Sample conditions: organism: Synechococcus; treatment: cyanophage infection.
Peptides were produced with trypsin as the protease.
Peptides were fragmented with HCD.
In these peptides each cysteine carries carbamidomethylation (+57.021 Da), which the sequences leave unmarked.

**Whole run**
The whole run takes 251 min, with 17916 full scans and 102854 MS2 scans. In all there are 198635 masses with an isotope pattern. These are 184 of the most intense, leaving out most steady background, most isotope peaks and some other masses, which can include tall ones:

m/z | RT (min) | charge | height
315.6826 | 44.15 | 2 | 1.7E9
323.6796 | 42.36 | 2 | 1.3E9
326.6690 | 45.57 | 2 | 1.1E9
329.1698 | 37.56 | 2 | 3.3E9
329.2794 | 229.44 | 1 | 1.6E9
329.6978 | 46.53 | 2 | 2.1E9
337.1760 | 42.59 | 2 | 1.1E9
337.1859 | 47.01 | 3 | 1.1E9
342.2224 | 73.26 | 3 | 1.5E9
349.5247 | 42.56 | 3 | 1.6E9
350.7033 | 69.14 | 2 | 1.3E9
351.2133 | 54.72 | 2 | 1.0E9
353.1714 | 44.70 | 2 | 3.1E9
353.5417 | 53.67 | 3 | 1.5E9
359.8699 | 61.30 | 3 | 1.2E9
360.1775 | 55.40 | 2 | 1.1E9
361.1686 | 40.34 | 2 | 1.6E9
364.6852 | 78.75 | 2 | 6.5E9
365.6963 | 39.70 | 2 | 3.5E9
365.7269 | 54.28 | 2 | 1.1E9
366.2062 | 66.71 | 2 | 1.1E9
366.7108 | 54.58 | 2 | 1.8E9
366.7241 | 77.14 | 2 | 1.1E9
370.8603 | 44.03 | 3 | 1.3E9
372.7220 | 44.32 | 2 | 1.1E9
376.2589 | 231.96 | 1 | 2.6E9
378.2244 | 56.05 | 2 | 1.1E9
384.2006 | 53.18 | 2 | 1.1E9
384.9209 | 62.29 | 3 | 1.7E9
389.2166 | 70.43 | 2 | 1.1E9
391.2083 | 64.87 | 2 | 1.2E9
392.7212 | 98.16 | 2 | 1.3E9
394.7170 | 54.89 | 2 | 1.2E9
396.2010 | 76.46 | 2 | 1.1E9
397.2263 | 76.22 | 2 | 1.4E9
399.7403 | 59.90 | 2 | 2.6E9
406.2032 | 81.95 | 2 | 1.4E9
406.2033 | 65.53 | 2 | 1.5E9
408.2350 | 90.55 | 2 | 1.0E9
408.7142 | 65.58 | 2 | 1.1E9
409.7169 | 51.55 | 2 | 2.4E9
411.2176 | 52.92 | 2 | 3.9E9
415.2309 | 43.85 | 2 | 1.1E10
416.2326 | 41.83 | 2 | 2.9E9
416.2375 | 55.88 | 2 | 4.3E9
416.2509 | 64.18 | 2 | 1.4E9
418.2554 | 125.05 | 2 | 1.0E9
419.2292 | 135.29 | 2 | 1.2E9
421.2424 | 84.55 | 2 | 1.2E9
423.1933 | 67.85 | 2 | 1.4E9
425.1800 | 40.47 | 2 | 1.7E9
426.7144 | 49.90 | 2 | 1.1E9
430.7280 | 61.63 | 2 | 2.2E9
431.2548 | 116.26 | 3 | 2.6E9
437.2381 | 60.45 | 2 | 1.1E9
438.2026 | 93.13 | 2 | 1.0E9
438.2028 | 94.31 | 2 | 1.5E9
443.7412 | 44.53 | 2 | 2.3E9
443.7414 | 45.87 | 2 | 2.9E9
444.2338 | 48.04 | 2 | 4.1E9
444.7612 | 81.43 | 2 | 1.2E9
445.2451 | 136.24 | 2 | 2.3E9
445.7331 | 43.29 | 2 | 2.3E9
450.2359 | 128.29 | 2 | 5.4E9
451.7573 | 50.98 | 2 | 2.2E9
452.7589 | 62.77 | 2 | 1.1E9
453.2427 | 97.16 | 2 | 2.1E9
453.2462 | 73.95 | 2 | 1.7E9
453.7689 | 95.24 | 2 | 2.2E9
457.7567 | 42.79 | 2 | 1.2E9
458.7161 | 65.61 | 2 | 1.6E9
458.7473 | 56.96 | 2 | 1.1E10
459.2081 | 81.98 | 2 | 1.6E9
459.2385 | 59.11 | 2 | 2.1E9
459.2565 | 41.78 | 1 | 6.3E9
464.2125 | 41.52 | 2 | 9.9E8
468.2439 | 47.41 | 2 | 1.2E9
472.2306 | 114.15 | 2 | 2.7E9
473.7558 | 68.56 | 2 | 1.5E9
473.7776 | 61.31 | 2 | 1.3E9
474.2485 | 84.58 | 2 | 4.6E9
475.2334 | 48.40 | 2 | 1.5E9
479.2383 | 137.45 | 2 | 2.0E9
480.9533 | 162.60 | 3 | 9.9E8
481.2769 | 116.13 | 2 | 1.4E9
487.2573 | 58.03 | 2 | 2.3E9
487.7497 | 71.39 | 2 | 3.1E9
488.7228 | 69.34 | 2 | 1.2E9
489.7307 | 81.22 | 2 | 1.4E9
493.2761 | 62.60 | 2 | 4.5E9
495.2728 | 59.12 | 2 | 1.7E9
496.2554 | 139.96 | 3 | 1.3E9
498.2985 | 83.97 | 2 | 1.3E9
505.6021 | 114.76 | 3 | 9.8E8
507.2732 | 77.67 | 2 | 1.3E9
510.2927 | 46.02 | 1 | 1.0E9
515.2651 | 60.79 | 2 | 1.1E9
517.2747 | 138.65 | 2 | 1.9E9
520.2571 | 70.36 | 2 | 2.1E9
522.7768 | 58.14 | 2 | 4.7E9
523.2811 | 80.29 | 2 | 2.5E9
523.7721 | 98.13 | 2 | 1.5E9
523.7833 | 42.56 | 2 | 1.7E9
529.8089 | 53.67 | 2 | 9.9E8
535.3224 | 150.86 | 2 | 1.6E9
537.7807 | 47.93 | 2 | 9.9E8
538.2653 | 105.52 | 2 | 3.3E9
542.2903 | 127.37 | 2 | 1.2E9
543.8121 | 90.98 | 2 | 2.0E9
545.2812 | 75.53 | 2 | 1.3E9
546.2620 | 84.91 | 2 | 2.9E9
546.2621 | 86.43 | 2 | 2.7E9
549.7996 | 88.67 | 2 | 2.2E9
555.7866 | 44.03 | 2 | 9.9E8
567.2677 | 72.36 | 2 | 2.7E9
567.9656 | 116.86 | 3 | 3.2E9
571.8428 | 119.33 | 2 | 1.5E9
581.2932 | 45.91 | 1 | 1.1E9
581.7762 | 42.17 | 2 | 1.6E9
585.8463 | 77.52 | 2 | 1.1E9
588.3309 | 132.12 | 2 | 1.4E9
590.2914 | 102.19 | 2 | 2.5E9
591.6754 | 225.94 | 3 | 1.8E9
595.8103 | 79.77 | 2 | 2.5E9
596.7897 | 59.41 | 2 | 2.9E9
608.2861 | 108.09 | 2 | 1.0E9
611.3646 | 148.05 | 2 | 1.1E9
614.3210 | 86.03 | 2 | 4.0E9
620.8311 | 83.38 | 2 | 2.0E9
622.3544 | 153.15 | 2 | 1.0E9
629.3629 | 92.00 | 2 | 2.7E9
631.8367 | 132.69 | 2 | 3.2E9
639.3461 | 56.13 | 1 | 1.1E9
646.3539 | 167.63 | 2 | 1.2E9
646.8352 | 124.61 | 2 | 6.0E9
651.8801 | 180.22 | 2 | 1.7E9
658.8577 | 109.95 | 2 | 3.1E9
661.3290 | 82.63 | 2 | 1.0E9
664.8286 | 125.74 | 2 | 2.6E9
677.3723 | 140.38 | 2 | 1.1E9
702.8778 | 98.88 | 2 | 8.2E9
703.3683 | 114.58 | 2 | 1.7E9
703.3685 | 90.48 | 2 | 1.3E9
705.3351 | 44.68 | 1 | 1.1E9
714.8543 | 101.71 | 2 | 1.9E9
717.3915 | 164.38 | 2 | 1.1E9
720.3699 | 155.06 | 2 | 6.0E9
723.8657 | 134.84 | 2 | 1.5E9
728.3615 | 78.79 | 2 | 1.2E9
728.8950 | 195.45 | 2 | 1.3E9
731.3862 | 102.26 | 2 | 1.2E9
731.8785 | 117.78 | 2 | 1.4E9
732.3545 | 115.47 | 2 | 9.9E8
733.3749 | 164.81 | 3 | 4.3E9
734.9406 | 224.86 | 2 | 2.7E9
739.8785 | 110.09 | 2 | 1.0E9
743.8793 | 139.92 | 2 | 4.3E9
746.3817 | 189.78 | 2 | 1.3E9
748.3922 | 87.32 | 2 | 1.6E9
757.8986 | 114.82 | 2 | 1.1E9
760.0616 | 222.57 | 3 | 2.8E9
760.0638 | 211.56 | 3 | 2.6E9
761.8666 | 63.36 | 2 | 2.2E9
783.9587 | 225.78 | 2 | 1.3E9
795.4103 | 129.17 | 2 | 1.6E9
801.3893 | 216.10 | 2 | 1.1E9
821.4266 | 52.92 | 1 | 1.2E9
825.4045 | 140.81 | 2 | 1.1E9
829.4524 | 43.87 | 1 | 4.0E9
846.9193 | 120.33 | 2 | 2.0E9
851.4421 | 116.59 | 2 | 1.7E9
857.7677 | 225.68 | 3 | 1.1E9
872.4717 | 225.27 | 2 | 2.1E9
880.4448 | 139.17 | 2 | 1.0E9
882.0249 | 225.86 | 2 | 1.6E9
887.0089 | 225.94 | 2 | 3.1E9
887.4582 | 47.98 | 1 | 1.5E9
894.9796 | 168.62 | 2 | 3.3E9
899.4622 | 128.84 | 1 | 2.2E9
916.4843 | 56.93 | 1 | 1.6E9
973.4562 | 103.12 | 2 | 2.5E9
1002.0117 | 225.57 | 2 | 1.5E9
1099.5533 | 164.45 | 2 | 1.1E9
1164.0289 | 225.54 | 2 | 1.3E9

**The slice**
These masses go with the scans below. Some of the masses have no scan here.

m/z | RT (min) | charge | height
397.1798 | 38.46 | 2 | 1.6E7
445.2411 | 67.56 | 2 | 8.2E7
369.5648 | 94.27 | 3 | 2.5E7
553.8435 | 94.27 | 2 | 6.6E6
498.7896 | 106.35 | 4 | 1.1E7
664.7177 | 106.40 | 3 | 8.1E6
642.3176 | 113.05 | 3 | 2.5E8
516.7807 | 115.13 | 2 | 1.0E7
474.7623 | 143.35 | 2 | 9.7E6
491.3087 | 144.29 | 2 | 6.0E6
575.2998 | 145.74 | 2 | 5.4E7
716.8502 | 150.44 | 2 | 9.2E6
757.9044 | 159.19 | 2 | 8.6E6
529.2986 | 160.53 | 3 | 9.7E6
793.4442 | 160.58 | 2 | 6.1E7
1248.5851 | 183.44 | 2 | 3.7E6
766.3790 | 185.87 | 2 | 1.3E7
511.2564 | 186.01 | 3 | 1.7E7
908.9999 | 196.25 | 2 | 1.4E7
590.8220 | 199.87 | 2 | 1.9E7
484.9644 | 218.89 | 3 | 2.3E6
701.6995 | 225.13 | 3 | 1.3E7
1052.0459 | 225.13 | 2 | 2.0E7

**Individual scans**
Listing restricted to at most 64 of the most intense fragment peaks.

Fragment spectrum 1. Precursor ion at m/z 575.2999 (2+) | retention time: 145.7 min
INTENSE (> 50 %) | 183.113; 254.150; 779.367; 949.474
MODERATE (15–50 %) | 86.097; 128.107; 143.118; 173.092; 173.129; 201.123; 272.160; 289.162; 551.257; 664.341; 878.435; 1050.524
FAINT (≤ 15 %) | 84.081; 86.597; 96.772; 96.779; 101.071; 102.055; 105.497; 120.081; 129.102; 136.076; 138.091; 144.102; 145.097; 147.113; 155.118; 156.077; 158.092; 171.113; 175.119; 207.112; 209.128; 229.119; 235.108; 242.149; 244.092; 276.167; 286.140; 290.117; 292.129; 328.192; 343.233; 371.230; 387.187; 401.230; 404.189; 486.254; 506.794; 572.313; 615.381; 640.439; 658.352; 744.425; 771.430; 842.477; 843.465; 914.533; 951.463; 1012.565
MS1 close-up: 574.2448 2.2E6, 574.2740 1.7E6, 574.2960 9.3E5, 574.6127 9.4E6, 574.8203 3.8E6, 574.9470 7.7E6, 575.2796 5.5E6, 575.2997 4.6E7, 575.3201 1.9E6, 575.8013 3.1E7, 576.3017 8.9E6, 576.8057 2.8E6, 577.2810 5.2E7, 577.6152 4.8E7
First choice: VTAVDIFDGGR
Probability: 99%
Ions assigned: 86.097 (imm L/I), 120.081 (imm F), 143.118 (int. AV-CO), 145.097 (int. TA-CO), 158.092 (y1-NH3), 171.113 (int. AV), 173.092 (int. TA), 173.129 (a2), 175.119 (y1), 183.113 (b2-H2O), 201.123 (b2), 229.119 (int. DI), 254.150 (b3-H2O), 272.160 (b3), 286.140 (int. AVD), 289.162 (y3), 343.233 (a4), 371.230 (b4), 387.187 (int. TAVD), 404.189 (y4), 486.254 (b5), 551.257 (y5), 664.341 (y6), 779.367 (y7), 878.435 (y8), 949.474 (y9), 1050.524 (y10)

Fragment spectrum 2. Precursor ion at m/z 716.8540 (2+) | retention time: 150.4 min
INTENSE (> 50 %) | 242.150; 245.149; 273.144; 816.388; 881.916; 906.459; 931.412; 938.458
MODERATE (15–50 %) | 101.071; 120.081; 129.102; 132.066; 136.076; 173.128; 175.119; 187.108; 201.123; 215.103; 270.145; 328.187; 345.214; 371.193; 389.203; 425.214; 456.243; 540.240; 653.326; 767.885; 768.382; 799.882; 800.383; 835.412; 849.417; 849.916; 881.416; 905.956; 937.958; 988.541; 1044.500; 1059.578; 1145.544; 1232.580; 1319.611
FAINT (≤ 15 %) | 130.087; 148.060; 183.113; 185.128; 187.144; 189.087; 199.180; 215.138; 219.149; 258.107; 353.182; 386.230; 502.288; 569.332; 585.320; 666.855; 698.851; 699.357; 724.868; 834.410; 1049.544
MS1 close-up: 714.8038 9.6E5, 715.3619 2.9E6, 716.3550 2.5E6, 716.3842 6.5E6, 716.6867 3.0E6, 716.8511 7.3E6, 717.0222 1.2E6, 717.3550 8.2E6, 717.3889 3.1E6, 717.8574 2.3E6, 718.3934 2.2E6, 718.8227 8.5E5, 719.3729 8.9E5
First choice: LSSTLDYIDSYR
Probability: 99%
Ions assigned: 136.076 (imm Y), 173.128 (a2), 175.119 (y1), 183.113 (b2-H2O), 201.123 (b2), 270.145 (b3-H2O), 371.193 (b4-H2O), 389.203 (b4), 425.214 (y3), 502.288 (b5), 540.240 (y4), 653.326 (y5), 816.388 (y6), 931.412 (y7), 1044.500 (y8), 1145.544 (y9), 1232.580 (y10), 1319.611 (y11)

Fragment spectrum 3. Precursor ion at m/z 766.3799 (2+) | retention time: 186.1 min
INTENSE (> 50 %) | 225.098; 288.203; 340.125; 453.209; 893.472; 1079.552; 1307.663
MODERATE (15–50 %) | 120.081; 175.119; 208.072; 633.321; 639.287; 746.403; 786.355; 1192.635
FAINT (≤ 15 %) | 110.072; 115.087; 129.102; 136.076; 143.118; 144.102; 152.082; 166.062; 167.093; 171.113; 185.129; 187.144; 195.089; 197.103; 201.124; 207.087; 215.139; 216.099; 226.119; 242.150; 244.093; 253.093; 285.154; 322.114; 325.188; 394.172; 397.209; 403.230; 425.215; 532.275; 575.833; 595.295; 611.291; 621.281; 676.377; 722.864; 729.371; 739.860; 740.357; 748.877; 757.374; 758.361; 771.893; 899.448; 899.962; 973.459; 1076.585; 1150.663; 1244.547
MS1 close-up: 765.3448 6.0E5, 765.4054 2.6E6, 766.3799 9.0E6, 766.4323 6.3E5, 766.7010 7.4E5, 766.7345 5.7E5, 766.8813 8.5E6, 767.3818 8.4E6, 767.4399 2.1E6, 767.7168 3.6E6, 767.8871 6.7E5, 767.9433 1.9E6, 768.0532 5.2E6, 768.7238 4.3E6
First choice: SHDLWFLTES[Formyl]IR
Probability: 90%
Ions assigned: 110.072 (imm H), 120.081 (imm F), 175.119 (y1), 187.144 (int. LT-CO), 197.103 (a2), 207.087 (b2-H2O), 215.139 (int. LT), 225.098 (b2), 253.093 (int. HD), 288.203 (y2), 322.114 (b3-H2O), 340.125 (b3), 403.230 (y3), 425.215 (a4), 453.209 (b4), 532.275 (y4), 611.291 (a5), 621.281 (b5-H2O), 633.321 (y5), 639.287 (b5), 722.864 (y11++), 729.371 (y6-NH3), 746.403 (y6), 757.374 (parent-H2O++), 758.361 (a6), 786.355 (b6), 893.472 (y7), 899.448 (b7), 1079.552 (y8), 1192.635 (y9), 1244.547 (b10), 1307.663 (y10)

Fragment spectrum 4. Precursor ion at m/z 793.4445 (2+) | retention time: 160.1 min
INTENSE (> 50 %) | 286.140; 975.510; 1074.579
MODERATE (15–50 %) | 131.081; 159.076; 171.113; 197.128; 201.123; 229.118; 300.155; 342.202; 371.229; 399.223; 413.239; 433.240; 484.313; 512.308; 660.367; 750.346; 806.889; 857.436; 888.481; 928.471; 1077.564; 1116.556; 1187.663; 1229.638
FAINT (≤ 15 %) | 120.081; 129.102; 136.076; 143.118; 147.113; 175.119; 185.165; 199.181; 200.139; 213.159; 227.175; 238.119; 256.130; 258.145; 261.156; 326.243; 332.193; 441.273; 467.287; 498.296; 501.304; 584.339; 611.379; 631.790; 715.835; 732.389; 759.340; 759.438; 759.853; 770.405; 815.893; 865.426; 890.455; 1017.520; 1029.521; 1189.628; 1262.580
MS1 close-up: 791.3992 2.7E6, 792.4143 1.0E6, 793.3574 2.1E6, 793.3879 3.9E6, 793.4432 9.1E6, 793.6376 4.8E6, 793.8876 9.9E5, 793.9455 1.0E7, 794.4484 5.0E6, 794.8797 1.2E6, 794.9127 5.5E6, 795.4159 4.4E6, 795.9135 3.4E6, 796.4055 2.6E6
First choice: VADLLVSEVNITANK
Probability: 99%
Ions assigned: 129.102 (y1-H2O), 143.118 (a2), 147.113 (y1), 171.113 (b2), 185.165 (int. LV-CO), 199.181 (int. LL-CO), 201.123 (int. DL-CO), 213.159 (int. LV), 227.175 (int. LL), 229.118 (int. DL), 258.145 (a3), 261.156 (y2), 286.140 (b3), 300.155 (int. ADL), 326.243 (int. LLV), 332.193 (y3), 342.202 (int. DLL), 371.229 (a4), 399.223 (b4), 413.239 (int. ADLL), 433.240 (y4), 441.273 (int. DLLV), 484.313 (a5), 512.308 (b5), 611.379 (b6), 660.367 (y6), 759.438 (y7), 888.481 (y8), 975.510 (y9), 1074.579 (y10), 1187.663 (y11)

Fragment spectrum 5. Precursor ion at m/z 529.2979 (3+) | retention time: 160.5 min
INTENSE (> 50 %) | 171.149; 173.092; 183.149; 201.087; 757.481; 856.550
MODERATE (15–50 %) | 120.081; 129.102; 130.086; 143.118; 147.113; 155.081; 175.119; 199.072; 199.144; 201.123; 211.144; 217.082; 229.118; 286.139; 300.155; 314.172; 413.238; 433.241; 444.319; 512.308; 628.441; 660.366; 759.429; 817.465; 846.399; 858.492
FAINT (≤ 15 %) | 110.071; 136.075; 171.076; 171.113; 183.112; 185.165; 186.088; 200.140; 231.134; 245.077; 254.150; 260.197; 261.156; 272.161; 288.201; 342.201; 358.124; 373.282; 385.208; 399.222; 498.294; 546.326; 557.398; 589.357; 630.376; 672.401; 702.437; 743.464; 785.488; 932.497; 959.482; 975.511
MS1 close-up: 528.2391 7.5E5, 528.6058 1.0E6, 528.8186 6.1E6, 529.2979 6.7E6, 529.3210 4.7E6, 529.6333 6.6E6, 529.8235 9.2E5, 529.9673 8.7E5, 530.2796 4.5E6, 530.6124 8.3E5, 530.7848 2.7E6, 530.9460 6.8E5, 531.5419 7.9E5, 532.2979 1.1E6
The same neutral mass as scan 4, in a different charge state and at about the same time. Shared peaks include that scan's b4, b5, y1, y2, y4, y6, y7 and y9.
First choice: VADLLVSEVNITANK
Probability: 99%
Ions assigned: 129.102 (y1-H2O), 130.086 (y1-NH3), 143.118 (a2), 147.113 (y1), 171.113 (b2), 261.156 (y2), 286.139 (b3), 399.222 (b4), 433.241 (y4), 512.308 (b5), 546.326 (y5), 660.366 (y6), 759.429 (y7), 975.511 (y9)
Likely co-fragmented peptide: VVDLAEIVAK (2+), giving 199.144 (b2), 314.172 (b3), 498.294 (b5), 743.464 (y7), 858.492 (y8)

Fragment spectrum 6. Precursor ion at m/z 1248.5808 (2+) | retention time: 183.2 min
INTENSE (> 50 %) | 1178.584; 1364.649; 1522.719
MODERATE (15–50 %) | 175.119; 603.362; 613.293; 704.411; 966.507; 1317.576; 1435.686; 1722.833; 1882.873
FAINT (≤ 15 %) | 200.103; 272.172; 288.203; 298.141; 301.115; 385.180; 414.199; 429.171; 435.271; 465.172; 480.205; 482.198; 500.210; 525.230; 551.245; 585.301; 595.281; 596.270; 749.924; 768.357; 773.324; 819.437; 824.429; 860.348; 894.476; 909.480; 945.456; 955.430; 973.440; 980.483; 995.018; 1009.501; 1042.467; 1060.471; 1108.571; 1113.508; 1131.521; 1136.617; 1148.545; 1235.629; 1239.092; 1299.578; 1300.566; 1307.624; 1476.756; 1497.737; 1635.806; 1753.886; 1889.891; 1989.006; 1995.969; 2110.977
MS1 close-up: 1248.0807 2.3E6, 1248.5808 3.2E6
First choice: GE[Methyl]GKDICSLSAGEPDFDTPAFIR
Probability: 80%
Ions assigned: 175.119 (y1), 288.203 (y2), 435.271 (y3), 595.281 (b12++), 603.362 (y5), 704.411 (y6), 819.437 (y7), 966.507 (y8), 1148.545 (y21++), 1178.584 (y10), 1307.624 (y11), 1364.649 (y12), 1435.686 (y13), 1522.719 (y14), 1635.806 (y15), 1722.833 (y16), 1882.873 (y17), 2110.977 (y19)

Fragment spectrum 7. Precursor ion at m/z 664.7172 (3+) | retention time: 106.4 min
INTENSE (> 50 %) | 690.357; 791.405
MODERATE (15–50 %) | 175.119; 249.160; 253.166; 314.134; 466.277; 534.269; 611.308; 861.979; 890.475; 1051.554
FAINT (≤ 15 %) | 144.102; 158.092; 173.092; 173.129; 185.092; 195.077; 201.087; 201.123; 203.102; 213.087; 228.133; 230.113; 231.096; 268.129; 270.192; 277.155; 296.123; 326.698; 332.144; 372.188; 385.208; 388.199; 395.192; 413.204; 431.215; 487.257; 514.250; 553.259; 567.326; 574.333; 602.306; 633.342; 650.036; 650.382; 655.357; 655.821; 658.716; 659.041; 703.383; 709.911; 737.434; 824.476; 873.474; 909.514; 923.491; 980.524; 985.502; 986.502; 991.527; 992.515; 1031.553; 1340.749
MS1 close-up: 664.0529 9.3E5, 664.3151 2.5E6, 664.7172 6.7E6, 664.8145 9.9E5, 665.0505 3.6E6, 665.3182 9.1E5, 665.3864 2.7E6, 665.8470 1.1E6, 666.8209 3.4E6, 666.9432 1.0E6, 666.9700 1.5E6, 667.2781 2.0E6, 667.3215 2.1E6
First choice: LRPERPLVGTGLETQVAR
Probability: 90%
Ions assigned: 158.092 (y1-NH3), 175.119 (y1), 253.166 (b2-NH3), 270.192 (b2), 326.698 (b5++), 574.333 (y5), 658.716 (parent-H2O+++), 659.041 (parent-NH3+++), 703.383 (y6), 709.911 (b13++), 824.476 (b15++), 861.979 (y16++), 873.474 (y8), 909.514 (b17++), 1031.553 (y10), 1340.749 (y13)

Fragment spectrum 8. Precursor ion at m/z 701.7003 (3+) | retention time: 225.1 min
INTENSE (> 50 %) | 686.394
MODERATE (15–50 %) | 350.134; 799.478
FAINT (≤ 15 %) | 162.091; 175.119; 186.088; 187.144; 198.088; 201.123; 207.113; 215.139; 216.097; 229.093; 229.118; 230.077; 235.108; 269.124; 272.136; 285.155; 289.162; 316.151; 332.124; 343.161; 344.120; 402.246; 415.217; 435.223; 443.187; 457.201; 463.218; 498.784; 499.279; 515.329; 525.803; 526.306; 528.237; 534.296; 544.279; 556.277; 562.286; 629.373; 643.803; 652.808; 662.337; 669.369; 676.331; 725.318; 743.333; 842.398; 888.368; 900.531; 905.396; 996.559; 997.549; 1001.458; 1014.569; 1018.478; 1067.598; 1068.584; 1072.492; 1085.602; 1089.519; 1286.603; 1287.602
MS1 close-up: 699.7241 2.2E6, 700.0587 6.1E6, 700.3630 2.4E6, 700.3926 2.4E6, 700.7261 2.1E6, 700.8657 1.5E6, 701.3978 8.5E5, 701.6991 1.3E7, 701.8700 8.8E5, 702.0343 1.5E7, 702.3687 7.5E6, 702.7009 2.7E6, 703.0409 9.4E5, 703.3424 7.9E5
First choice: FSDLVNNDLANTIGNLLNR
Probability: 99%
Ions assigned: 175.119 (y1), 186.088 (int. AN), 187.144 (int. TI-CO), 198.088 (int. NT-H2O), 201.123 (int. DL-CO), 207.113 (a2), 215.139 (int. TI), 216.097 (int. NT), 229.093 (int. NN), 229.118 (int. DL), 230.077 (int. ND), 235.108 (b2), 272.136 (y2-NH3), 285.155 (int. IGN), 289.162 (y2), 316.151 (int. SDL), 332.124 (b3-H2O), 343.161 (int. NDL), 344.120 (int. NND), 350.134 (b3), 402.246 (y3), 415.217 (int. SDLV), 435.223 (a4), 443.187 (int. VNND), 457.201 (int. NNDL), 463.218 (b4), 498.784 (y9-H2O++), 499.279 (y9-NH3++), 515.329 (y4), 534.296 (y10-H2O++), 544.279 (b5-H2O), 562.286 (b5), 629.373 (y5), 669.369 (y6-NH3), 676.331 (b6), 686.394 (y6), 799.478 (y7), 888.368 (b8-NH3), 900.531 (y8), 905.396 (b8), 996.559 (y9-H2O), 997.549 (y9-NH3), 1001.458 (b9-NH3), 1014.569 (y9), 1018.478 (b9), 1067.598 (y10-H2O), 1068.584 (y10-NH3), 1072.492 (b10-NH3), 1085.602 (y10), 1089.519 (b10), 1286.603 (b12-H2O), 1287.602 (b12-H2O M+1)

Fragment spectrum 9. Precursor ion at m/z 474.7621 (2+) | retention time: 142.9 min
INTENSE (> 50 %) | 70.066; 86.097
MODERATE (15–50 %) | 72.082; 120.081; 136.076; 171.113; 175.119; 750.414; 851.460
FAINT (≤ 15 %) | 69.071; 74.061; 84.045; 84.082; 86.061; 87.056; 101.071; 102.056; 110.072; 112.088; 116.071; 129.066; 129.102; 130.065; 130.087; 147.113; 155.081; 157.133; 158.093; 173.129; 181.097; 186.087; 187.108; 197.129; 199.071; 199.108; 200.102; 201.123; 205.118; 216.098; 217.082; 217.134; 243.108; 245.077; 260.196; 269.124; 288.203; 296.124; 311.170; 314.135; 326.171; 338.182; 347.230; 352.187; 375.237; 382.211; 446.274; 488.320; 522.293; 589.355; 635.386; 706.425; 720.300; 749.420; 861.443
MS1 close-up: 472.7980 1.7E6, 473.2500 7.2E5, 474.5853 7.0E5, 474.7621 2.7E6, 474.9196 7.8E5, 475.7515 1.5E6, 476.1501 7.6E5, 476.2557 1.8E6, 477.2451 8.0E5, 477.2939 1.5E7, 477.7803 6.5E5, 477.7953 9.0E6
First choice: PTDFLSIR
Probability: 99%
Ions assigned: 70.066 (imm P), 74.061 (imm T), 86.097 (imm L/I), 112.088 (imm R-NH3), 120.081 (imm F), 158.093 (y1-NH3), 171.113 (a2), 173.129 (int. LS-CO), 175.119 (y1), 181.097 (b2-H2O), 199.071 (int. TD-H2O), 199.108 (b2), 201.123 (int. LS), 217.082 (int. TD), 288.203 (y2), 296.124 (b3-H2O), 314.135 (b3), 375.237 (y3), 488.320 (y4), 635.386 (y5), 750.414 (y6), 851.460 (y7)

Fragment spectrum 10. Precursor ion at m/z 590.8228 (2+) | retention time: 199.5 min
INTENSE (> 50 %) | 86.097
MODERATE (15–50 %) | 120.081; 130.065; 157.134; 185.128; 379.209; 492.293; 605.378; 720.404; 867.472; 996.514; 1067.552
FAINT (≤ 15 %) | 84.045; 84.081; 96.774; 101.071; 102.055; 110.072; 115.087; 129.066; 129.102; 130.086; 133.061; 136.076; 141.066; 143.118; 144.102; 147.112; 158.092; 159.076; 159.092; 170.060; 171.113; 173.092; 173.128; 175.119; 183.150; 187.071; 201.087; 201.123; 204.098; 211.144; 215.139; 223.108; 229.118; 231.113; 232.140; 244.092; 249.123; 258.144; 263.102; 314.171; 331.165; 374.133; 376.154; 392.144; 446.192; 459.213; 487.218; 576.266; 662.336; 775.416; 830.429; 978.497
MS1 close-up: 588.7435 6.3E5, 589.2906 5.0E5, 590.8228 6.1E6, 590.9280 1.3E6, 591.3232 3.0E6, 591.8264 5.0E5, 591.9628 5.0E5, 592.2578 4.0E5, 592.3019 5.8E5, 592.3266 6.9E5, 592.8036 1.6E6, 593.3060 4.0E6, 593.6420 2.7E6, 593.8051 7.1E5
First choice: IAEFDILFGR
Probability: 95%
Ions assigned: 84.045 (imm E-H2O), 86.097 (imm L/I), 102.055 (imm E), 120.081 (imm F), 157.134 (a2), 158.092 (y1-NH3), 173.092 (int. AE-CO), 175.119 (y1), 185.128 (b2), 201.087 (int. AE), 201.123 (int. DI-CO), 229.118 (int. DI), 232.140 (y2), 263.102 (int. FD), 314.171 (b3), 374.133 (int. EFD-H2O), 379.209 (y3), 392.144 (int. EFD), 492.293 (y4), 576.266 (b5), 605.378 (y5), 720.404 (y6), 867.472 (y7), 978.497 (y8-H2O), 996.514 (y8), 1067.552 (y9)

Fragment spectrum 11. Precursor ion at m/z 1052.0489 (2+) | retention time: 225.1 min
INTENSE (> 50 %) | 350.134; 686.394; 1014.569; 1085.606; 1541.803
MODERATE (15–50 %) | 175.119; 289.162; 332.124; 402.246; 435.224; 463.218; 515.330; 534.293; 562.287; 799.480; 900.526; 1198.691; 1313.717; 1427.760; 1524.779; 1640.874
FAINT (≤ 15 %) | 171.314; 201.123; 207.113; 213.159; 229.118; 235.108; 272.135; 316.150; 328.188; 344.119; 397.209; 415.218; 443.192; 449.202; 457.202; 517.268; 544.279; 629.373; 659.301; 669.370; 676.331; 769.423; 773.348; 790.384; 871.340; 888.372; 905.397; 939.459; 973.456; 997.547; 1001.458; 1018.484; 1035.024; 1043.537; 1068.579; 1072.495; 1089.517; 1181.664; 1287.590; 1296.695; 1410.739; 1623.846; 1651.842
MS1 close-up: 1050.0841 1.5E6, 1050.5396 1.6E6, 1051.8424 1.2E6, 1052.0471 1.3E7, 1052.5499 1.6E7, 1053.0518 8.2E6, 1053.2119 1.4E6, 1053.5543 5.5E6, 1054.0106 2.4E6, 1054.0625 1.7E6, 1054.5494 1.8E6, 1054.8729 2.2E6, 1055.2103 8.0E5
Same neutral mass as scan 8, in a different charge state and at about the same time. Recurring here: that scan's y3, y4, y5, y6, y7, y8, y9 and y10.
First choice: FSDLVNNDLANTIGNLLNR
Probability: 99%
Ions assigned: 175.119 (y1), 201.123 (int. DL-CO), 207.113 (a2), 213.159 (int. LV), 229.118 (int. DL), 235.108 (b2), 272.135 (y2-NH3), 289.162 (y2), 316.150 (int. SDL), 328.188 (int. DLV), 332.124 (b3-H2O), 344.119 (int. NND), 350.134 (b3), 402.246 (y3), 415.218 (int. SDLV), 435.224 (a4), 443.192 (int. VNND), 457.202 (int. NNDL), 463.218 (b4), 515.330 (y4), 534.293 (a5), 544.279 (b5-H2O), 562.287 (b5), 629.373 (y5), 659.301 (b6-NH3), 669.370 (y6-NH3), 676.331 (b6), 686.394 (y6), 773.348 (b7-NH3), 799.480 (y7), 888.372 (b8-NH3), 900.526 (y8), 905.397 (b8), 997.547 (y9-NH3), 1001.458 (b9-NH3), 1014.569 (y9), 1018.484 (b9), 1043.537 (parent-NH3++), 1068.579 (y10-NH3), 1072.495 (b10-NH3), 1085.606 (y10), 1089.517 (b10), 1181.664 (y11-NH3), 1198.691 (y11), 1287.590 (b12-NH3), 1296.695 (y12-NH3), 1313.717 (y12), 1410.739 (y13-NH3), 1427.760 (y13), 1524.779 (y14-NH3), 1541.803 (y14), 1623.846 (y15-NH3), 1640.874 (y15)

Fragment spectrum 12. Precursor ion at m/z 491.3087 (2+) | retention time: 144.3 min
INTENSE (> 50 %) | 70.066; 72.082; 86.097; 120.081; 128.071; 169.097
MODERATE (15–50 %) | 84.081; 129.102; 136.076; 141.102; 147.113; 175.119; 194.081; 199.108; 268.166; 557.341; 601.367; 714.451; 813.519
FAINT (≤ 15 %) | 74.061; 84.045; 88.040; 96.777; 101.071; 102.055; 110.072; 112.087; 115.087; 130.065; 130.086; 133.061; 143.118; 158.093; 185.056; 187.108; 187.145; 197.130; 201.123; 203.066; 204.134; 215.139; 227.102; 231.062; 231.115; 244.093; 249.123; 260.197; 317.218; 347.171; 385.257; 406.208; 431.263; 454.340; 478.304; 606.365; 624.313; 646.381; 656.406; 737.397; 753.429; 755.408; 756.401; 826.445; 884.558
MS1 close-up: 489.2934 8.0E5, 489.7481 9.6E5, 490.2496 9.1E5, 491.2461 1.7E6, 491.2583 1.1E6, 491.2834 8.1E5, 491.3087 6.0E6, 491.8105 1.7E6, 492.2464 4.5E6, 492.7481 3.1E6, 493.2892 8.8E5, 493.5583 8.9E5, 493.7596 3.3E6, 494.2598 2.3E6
First choice: PAVLGINLGK
Probability: 50%
Alternative assignments: PAVLGLNLGK (50%)
Leucine and isoleucine cannot be told apart here.
Ions assigned under the best match: 70.066 (imm P), 72.082 (imm V), 84.081 (imm K-NH3), 86.097 (imm L/I), 129.102 (y1-H2O), 130.086 (y1-NH3), 141.102 (a2), 147.113 (y1), 169.097 (b2), 187.108 (y2-NH3), 204.134 (y2), 268.166 (b3), 317.218 (y3), 431.263 (y4), 601.367 (y6), 714.451 (y7), 813.519 (y8), 884.558 (y9)

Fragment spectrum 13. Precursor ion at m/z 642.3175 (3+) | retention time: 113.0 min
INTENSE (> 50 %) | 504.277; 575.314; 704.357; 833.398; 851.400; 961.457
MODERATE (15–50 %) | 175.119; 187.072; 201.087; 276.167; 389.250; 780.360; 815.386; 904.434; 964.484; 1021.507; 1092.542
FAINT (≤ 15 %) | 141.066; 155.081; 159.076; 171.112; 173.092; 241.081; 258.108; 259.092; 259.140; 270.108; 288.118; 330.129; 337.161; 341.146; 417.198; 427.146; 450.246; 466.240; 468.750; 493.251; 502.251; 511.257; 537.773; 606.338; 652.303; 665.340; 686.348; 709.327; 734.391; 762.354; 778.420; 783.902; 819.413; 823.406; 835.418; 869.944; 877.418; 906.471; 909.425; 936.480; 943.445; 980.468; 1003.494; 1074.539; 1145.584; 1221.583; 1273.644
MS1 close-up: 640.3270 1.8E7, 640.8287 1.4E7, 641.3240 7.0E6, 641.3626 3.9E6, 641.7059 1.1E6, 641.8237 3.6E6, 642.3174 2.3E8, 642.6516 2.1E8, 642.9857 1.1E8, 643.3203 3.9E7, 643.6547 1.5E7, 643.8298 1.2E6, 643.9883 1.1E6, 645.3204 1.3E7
First choice: FSM[Oxidation]GLIADIQSP[Oxidation]DLETR
Probability: 30%
Ions assigned: 175.119 (y1), 259.140 (y2-NH3), 276.167 (y2), 417.198 (y7++), 537.773 (y9++), 665.340 (b6), 815.386 (y7-H2O), 823.406 (a8), 833.398 (y7), 851.400 (b8), 936.480 (a9), 943.445 (y8-H2O), 961.457 (y8), 964.484 (b9), 1074.539 (y9), 1092.542 (b10)

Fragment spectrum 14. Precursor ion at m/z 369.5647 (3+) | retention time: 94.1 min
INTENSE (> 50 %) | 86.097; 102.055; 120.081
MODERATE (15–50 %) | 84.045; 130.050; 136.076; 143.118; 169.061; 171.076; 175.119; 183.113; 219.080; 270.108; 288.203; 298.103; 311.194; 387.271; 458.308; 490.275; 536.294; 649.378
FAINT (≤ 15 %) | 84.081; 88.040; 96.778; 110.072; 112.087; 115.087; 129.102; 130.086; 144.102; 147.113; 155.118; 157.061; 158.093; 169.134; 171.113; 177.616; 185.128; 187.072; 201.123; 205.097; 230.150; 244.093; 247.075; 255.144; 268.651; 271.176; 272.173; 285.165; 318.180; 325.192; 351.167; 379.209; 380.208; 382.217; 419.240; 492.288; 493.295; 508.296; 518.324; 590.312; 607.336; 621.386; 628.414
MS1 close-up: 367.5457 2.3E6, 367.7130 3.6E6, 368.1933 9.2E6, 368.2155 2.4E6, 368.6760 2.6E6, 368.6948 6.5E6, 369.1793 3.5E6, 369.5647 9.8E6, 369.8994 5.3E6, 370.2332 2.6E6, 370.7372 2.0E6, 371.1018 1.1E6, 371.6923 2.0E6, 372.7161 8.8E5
First choice: AGRPPGLAVLR
Probability: 99%
Ions assigned: 86.097 (imm L/I), 112.087 (imm R-NH3), 158.093 (y1-NH3), 175.119 (y1), 268.651 (b6++), 271.176 (y2-NH3), 285.165 (b3), 288.203 (y2), 325.192 (b7++), 382.217 (b4), 387.271 (y3), 458.308 (y4), 508.296 (a6), 518.324 (y10++), 536.294 (b6), 621.386 (a7), 628.414 (y6), 649.378 (b7)

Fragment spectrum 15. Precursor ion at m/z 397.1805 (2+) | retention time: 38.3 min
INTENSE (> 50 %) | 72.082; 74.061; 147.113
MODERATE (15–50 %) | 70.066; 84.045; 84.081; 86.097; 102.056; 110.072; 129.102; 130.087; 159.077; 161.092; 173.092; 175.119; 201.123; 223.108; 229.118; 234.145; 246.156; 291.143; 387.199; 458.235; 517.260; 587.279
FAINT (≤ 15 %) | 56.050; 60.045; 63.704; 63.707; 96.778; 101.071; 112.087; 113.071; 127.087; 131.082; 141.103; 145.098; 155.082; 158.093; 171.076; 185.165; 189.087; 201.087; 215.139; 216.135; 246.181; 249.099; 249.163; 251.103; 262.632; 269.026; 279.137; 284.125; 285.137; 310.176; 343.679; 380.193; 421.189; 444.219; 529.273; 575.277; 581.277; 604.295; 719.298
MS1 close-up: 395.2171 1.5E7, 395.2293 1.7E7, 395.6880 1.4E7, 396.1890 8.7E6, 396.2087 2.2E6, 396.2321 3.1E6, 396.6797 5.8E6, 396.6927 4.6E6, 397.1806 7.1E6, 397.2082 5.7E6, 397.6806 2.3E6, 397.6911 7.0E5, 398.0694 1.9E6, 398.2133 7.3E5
First choice: TGDVCNK
Probability: 75%
Ions assigned: 72.082 (imm V), 74.061 (a1), 84.081 (imm K-NH3), 129.102 (y1-H2O), 130.087 (y1-NH3), 131.082 (a2), 147.113 (y1), 159.077 (b2), 421.189 (y3)

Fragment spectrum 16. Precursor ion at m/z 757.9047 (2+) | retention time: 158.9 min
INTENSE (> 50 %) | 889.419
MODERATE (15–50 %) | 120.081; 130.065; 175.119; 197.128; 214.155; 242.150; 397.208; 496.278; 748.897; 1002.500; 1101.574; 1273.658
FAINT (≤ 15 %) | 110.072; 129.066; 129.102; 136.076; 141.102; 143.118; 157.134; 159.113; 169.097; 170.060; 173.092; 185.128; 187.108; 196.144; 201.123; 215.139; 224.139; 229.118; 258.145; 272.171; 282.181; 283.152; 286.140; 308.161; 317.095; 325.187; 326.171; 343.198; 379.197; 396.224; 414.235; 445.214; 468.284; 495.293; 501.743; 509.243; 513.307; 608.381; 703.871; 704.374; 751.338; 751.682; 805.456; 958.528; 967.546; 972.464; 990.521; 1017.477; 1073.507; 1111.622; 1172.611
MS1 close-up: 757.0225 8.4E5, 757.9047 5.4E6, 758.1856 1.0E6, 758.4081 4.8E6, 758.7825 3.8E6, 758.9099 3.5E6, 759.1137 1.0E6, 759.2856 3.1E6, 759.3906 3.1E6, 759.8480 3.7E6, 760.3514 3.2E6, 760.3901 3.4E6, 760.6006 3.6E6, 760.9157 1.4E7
First choice: QITAVIPYYGYAR
Probability: 90%
Alternative assignments: QITAVLPYYGYAR (10%)
Leucine and isoleucine cannot be told apart here.
Ions assigned under the best match: 136.076 (imm Y), 173.092 (int. TA), 175.119 (y1), 197.128 (int. IT-H2O), 214.155 (a2), 215.139 (int. IT), 224.139 (b2-H2O), 242.150 (b2), 325.187 (b3-H2O), 326.171 (b3-NH3), 343.198 (b3), 396.224 (b4-H2O), 397.208 (b4-NH3), 414.235 (b4), 445.214 (y7++), 495.293 (b5-H2O), 496.278 (b5-NH3), 513.307 (b5), 608.381 (b6-H2O), 748.897 (parent-H2O++), 889.419 (y7), 1002.500 (y8), 1101.574 (y9), 1172.611 (y10), 1273.658 (y11)

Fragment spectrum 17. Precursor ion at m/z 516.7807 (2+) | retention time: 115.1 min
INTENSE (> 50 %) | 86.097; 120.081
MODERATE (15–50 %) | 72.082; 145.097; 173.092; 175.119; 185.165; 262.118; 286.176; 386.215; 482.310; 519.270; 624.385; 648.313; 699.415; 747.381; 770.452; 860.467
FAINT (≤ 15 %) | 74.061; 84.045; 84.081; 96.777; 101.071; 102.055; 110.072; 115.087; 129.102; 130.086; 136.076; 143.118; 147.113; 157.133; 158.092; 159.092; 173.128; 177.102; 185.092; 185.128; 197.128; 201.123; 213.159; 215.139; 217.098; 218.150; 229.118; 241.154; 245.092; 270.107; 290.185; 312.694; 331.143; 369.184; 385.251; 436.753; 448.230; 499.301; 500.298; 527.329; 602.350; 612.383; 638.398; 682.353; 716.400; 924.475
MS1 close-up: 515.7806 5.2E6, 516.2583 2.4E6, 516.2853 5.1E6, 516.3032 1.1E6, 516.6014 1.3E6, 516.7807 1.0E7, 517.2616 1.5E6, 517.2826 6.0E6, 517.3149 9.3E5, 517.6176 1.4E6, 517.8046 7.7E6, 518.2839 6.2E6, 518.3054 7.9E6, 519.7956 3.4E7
First choice: unknown

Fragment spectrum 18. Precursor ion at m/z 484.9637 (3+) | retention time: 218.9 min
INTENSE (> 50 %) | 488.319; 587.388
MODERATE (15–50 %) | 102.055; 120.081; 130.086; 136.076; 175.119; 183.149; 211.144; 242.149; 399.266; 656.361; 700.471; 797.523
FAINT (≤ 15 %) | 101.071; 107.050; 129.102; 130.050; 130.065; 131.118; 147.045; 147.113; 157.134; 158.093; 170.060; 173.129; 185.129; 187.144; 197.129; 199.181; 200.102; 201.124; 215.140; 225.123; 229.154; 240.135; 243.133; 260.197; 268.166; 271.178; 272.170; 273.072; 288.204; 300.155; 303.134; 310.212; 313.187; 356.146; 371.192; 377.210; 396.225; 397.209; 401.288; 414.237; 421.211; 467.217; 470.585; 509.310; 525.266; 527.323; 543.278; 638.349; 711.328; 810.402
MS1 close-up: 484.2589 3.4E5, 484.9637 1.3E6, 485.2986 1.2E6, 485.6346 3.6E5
First choice: IQATLEPLVS[Formyl]LLK
Probability: 90%
Ions assigned: 101.071 (imm Q), 102.055 (imm E), 129.102 (y1-H2O), 130.086 (y1-NH3), 147.113 (y1), 183.149 (int. PL-CO), 187.144 (y3++), 197.129 (int. TL-H2O), 200.102 (int. QA), 211.144 (int. PL), 215.140 (int. TL), 225.123 (b2-NH3), 242.149 (b2), 243.133 (int. LE), 260.197 (y2), 310.212 (int. PLV), 313.187 (b3), 396.225 (b4-H2O), 397.209 (b4-NH3), 399.266 (y7++), 414.237 (b4), 509.310 (b5-H2O), 527.323 (b5), 587.388 (y5), 638.349 (b6-H2O), 656.361 (b6), 700.471 (y6), 797.523 (y7)

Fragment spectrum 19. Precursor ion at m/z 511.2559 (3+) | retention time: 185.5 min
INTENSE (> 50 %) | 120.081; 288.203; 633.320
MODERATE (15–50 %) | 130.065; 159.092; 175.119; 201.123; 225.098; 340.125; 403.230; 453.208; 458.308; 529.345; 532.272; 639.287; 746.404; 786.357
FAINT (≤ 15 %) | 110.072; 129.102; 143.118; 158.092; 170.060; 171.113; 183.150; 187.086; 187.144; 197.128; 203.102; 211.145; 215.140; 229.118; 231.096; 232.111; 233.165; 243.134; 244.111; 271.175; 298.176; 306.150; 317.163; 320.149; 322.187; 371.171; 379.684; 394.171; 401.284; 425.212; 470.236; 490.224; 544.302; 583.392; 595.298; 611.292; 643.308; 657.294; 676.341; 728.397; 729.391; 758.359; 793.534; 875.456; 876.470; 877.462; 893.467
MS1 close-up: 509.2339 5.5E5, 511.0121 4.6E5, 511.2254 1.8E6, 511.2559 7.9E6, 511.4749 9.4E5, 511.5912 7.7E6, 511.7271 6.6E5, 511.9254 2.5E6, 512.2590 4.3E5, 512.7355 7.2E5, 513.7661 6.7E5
The same neutral mass as scan 3, in a different charge state. Shared peaks include scan 3's b6, y1, y2, y3, y4, y5, y6 and y7.
First choice: SHDLWFLTES[Formyl]IR
Probability: 90%
Ions assigned: 110.072 (imm H), 120.081 (imm F), 158.092 (y1-NH3), 159.092 (imm W), 175.119 (y1), 187.144 (int. LT-CO), 197.128 (int. LT-H2O), 201.123 (int. DL-CO), 203.102 (int. TE-CO), 215.140 (int. LT), 225.098 (b2), 229.118 (int. DL), 231.096 (int. TE), 271.175 (y2-NH3), 288.203 (y2), 317.163 (y5++), 320.149 (b5++), 340.125 (b3), 403.230 (y3), 425.212 (a4), 453.208 (b4), 532.272 (y4), 611.292 (a5), 633.320 (y5), 639.287 (b5), 728.397 (y6-H2O), 746.404 (y6), 758.359 (a6), 786.357 (b6), 875.456 (y7-H2O), 893.467 (y7)

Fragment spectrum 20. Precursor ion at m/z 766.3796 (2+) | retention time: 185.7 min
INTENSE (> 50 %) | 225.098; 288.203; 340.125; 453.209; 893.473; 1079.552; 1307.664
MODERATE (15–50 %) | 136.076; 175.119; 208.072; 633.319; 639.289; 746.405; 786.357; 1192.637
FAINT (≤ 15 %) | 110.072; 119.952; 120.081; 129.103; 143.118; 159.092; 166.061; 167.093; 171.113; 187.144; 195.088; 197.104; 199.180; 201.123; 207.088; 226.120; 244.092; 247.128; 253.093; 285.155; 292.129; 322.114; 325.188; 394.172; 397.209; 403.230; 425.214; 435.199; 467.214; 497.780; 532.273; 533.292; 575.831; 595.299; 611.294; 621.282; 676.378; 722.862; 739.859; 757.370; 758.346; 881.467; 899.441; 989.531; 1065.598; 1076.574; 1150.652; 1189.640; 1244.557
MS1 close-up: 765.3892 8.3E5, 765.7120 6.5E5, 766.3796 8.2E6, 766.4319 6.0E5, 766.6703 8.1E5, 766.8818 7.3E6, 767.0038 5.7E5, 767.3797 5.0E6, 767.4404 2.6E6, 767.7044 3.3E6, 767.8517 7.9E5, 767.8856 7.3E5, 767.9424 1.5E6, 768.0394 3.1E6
Same precursor as scan 3 and at about the same time. Recurring here: scan 3's y4, y5, y6, y7, y8, y9, y10 and y11++.
First choice: SHDLWFLTES[Formyl]IR
Probability: 90%
Ions assigned: 110.072 (imm H), 120.081 (imm F), 159.092 (imm W), 175.119 (y1), 197.104 (a2), 207.088 (b2-H2O), 225.098 (b2), 253.093 (int. HD), 288.203 (y2), 322.114 (b3-H2O), 340.125 (b3), 403.230 (y3), 425.214 (a4), 435.199 (b4-H2O), 453.209 (b4), 532.273 (y4), 611.294 (a5), 621.282 (b5-H2O), 633.319 (y5), 639.289 (b5), 722.862 (y11++), 746.405 (y6), 757.370 (parent-H2O++), 786.357 (b6), 893.473 (y7), 899.441 (b7), 1079.552 (y8), 1192.637 (y9), 1244.557 (b10), 1307.664 (y10)

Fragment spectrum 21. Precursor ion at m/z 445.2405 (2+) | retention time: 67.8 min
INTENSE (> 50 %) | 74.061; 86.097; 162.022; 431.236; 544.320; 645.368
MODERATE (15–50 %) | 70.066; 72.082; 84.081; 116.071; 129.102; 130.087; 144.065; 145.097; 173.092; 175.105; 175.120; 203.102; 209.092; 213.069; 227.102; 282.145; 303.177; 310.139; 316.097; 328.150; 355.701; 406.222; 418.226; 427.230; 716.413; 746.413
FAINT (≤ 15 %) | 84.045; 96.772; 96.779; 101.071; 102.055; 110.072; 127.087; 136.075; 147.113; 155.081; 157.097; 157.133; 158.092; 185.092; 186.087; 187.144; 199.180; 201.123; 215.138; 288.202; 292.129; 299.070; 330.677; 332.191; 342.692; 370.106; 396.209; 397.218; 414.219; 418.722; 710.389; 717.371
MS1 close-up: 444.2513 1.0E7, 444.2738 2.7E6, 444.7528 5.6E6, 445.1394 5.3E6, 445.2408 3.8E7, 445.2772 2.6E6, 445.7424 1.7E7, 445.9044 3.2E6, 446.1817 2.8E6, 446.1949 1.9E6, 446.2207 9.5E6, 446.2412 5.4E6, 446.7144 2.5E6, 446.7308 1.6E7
First choice: [Acetyl]-TTTIQQR
Probability: 50%
Alternative assignments: [Acetyl]-TTTLQQR (50%)
Leucine and isoleucine cannot be told apart here.
Ions assigned under the best match: 74.061 (imm T), 84.045 (imm Q-NH3), 86.097 (imm L/I), 101.071 (imm Q), 116.071 (a1), 144.065 (b1), 158.092 (y1-NH3), 175.120 (y1), 227.102 (b2-H2O), 303.177 (y2), 328.150 (b3-H2O), 431.236 (y3), 544.320 (y4), 645.368 (y5), 746.413 (y6)

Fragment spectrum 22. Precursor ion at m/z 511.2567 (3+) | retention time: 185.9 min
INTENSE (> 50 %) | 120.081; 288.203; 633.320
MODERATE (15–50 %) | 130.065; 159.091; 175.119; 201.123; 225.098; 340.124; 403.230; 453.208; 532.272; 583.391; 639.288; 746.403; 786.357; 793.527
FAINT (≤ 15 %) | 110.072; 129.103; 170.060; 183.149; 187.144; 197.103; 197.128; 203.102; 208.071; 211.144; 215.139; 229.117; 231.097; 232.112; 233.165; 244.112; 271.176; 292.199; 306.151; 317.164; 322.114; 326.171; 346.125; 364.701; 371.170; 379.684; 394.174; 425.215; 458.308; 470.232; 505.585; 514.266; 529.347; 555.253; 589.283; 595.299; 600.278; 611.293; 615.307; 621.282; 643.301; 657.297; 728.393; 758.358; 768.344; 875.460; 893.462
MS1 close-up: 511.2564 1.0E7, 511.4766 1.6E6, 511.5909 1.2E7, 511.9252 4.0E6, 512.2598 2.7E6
Same precursor as scan 19 and at about the same time. Shared peaks include scan 19's b6, y1, y2, y3, y4, y5, y5++ and y6.
First choice: SHDLWFLTES[Formyl]IR
Probability: 90%
Ions assigned: 110.072 (imm H), 120.081 (imm F), 159.091 (imm W), 175.119 (y1), 187.144 (int. LT-CO), 197.103 (a2), 197.128 (int. LT-H2O), 201.123 (int. DL-CO), 203.102 (int. TE-CO), 215.139 (int. LT), 225.098 (b2), 229.117 (int. DL), 231.097 (int. TE), 271.176 (y2-NH3), 288.203 (y2), 317.164 (y5++), 322.114 (b3-H2O), 340.124 (b3), 346.125 (int. TES[Formyl]), 364.701 (y6-H2O++), 403.230 (y3), 425.215 (a4), 453.208 (b4), 505.585 (parent-NH3+++), 514.266 (y4-H2O), 532.272 (y4), 611.293 (a5), 615.307 (y5-H2O), 621.282 (b5-H2O), 633.320 (y5), 639.288 (b5), 728.393 (y6-H2O), 746.403 (y6), 758.358 (a6), 768.344 (b6-H2O), 786.357 (b6), 875.460 (y7-H2O)

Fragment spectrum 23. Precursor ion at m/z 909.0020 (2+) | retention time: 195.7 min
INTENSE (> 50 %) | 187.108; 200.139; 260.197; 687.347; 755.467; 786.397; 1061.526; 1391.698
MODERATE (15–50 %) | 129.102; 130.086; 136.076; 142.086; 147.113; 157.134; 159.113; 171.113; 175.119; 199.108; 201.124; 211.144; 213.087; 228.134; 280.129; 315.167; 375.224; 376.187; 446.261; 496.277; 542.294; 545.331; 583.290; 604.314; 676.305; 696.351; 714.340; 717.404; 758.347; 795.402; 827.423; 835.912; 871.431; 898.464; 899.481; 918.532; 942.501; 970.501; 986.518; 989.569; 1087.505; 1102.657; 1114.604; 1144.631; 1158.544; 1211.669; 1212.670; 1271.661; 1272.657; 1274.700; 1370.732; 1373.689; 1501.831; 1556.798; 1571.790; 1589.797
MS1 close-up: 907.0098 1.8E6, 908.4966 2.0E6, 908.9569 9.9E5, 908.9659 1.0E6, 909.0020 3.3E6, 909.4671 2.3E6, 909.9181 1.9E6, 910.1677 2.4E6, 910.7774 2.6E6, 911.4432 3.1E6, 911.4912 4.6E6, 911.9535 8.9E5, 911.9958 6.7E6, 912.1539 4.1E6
First choice: KEGGLGDINYPLIADLK selected as M+1
Probability: 70%
Ions assigned: 129.102 (y1-H2O), 130.086 (y1-NH3), 136.076 (imm Y), 147.113 (y1), 228.134 (int. GGL), 260.197 (y2), 315.167 (b3), 375.224 (y3), 446.261 (y4), 542.294 (b6), 1274.700 (y11), 1370.732 (b13), 1501.831 (y14), 1556.798 (b15)

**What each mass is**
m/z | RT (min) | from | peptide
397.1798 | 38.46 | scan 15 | TGDVCNK (uncertain)
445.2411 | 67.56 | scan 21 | [Acetyl]-TTTIQQR (I or L uncertain)
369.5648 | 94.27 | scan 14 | AGRPPGLAVLR
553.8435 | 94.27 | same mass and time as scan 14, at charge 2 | AGRPPGLAVLR
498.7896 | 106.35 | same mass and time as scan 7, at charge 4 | LRPERPLVGTGLETQVAR
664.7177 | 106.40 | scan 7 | LRPERPLVGTGLETQVAR
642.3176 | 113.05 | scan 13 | FSM[Oxidation]GLIADIQSP[Oxidation]DLETR (only a guess)
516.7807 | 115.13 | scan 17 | unknown
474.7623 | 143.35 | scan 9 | PTDFLSIR
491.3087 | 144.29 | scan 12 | PAVLGINLGK (I or L uncertain)
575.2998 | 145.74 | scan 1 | VTAVDIFDGGR
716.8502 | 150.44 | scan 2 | LSSTLDYIDSYR
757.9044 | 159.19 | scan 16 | QITAVIPYYGYAR
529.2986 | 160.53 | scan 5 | VADLLVSEVNITANK
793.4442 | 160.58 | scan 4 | VADLLVSEVNITANK
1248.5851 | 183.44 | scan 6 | GE[Methyl]GKDICSLSAGEPDFDTPAFIR (uncertain)
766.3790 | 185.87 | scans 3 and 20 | SHDLWFLTES[Formyl]IR
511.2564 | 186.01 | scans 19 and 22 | SHDLWFLTES[Formyl]IR
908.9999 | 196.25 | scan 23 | KEGGLGDINYPLIADLK selected as M+1 (uncertain)
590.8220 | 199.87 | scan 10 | IAEFDILFGR
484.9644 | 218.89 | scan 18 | IQATLEPLVS[Formyl]LLK
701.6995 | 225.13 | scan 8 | FSDLVNNDLANTIGNLLNR
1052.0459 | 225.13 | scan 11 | FSDLVNNDLANTIGNLLNR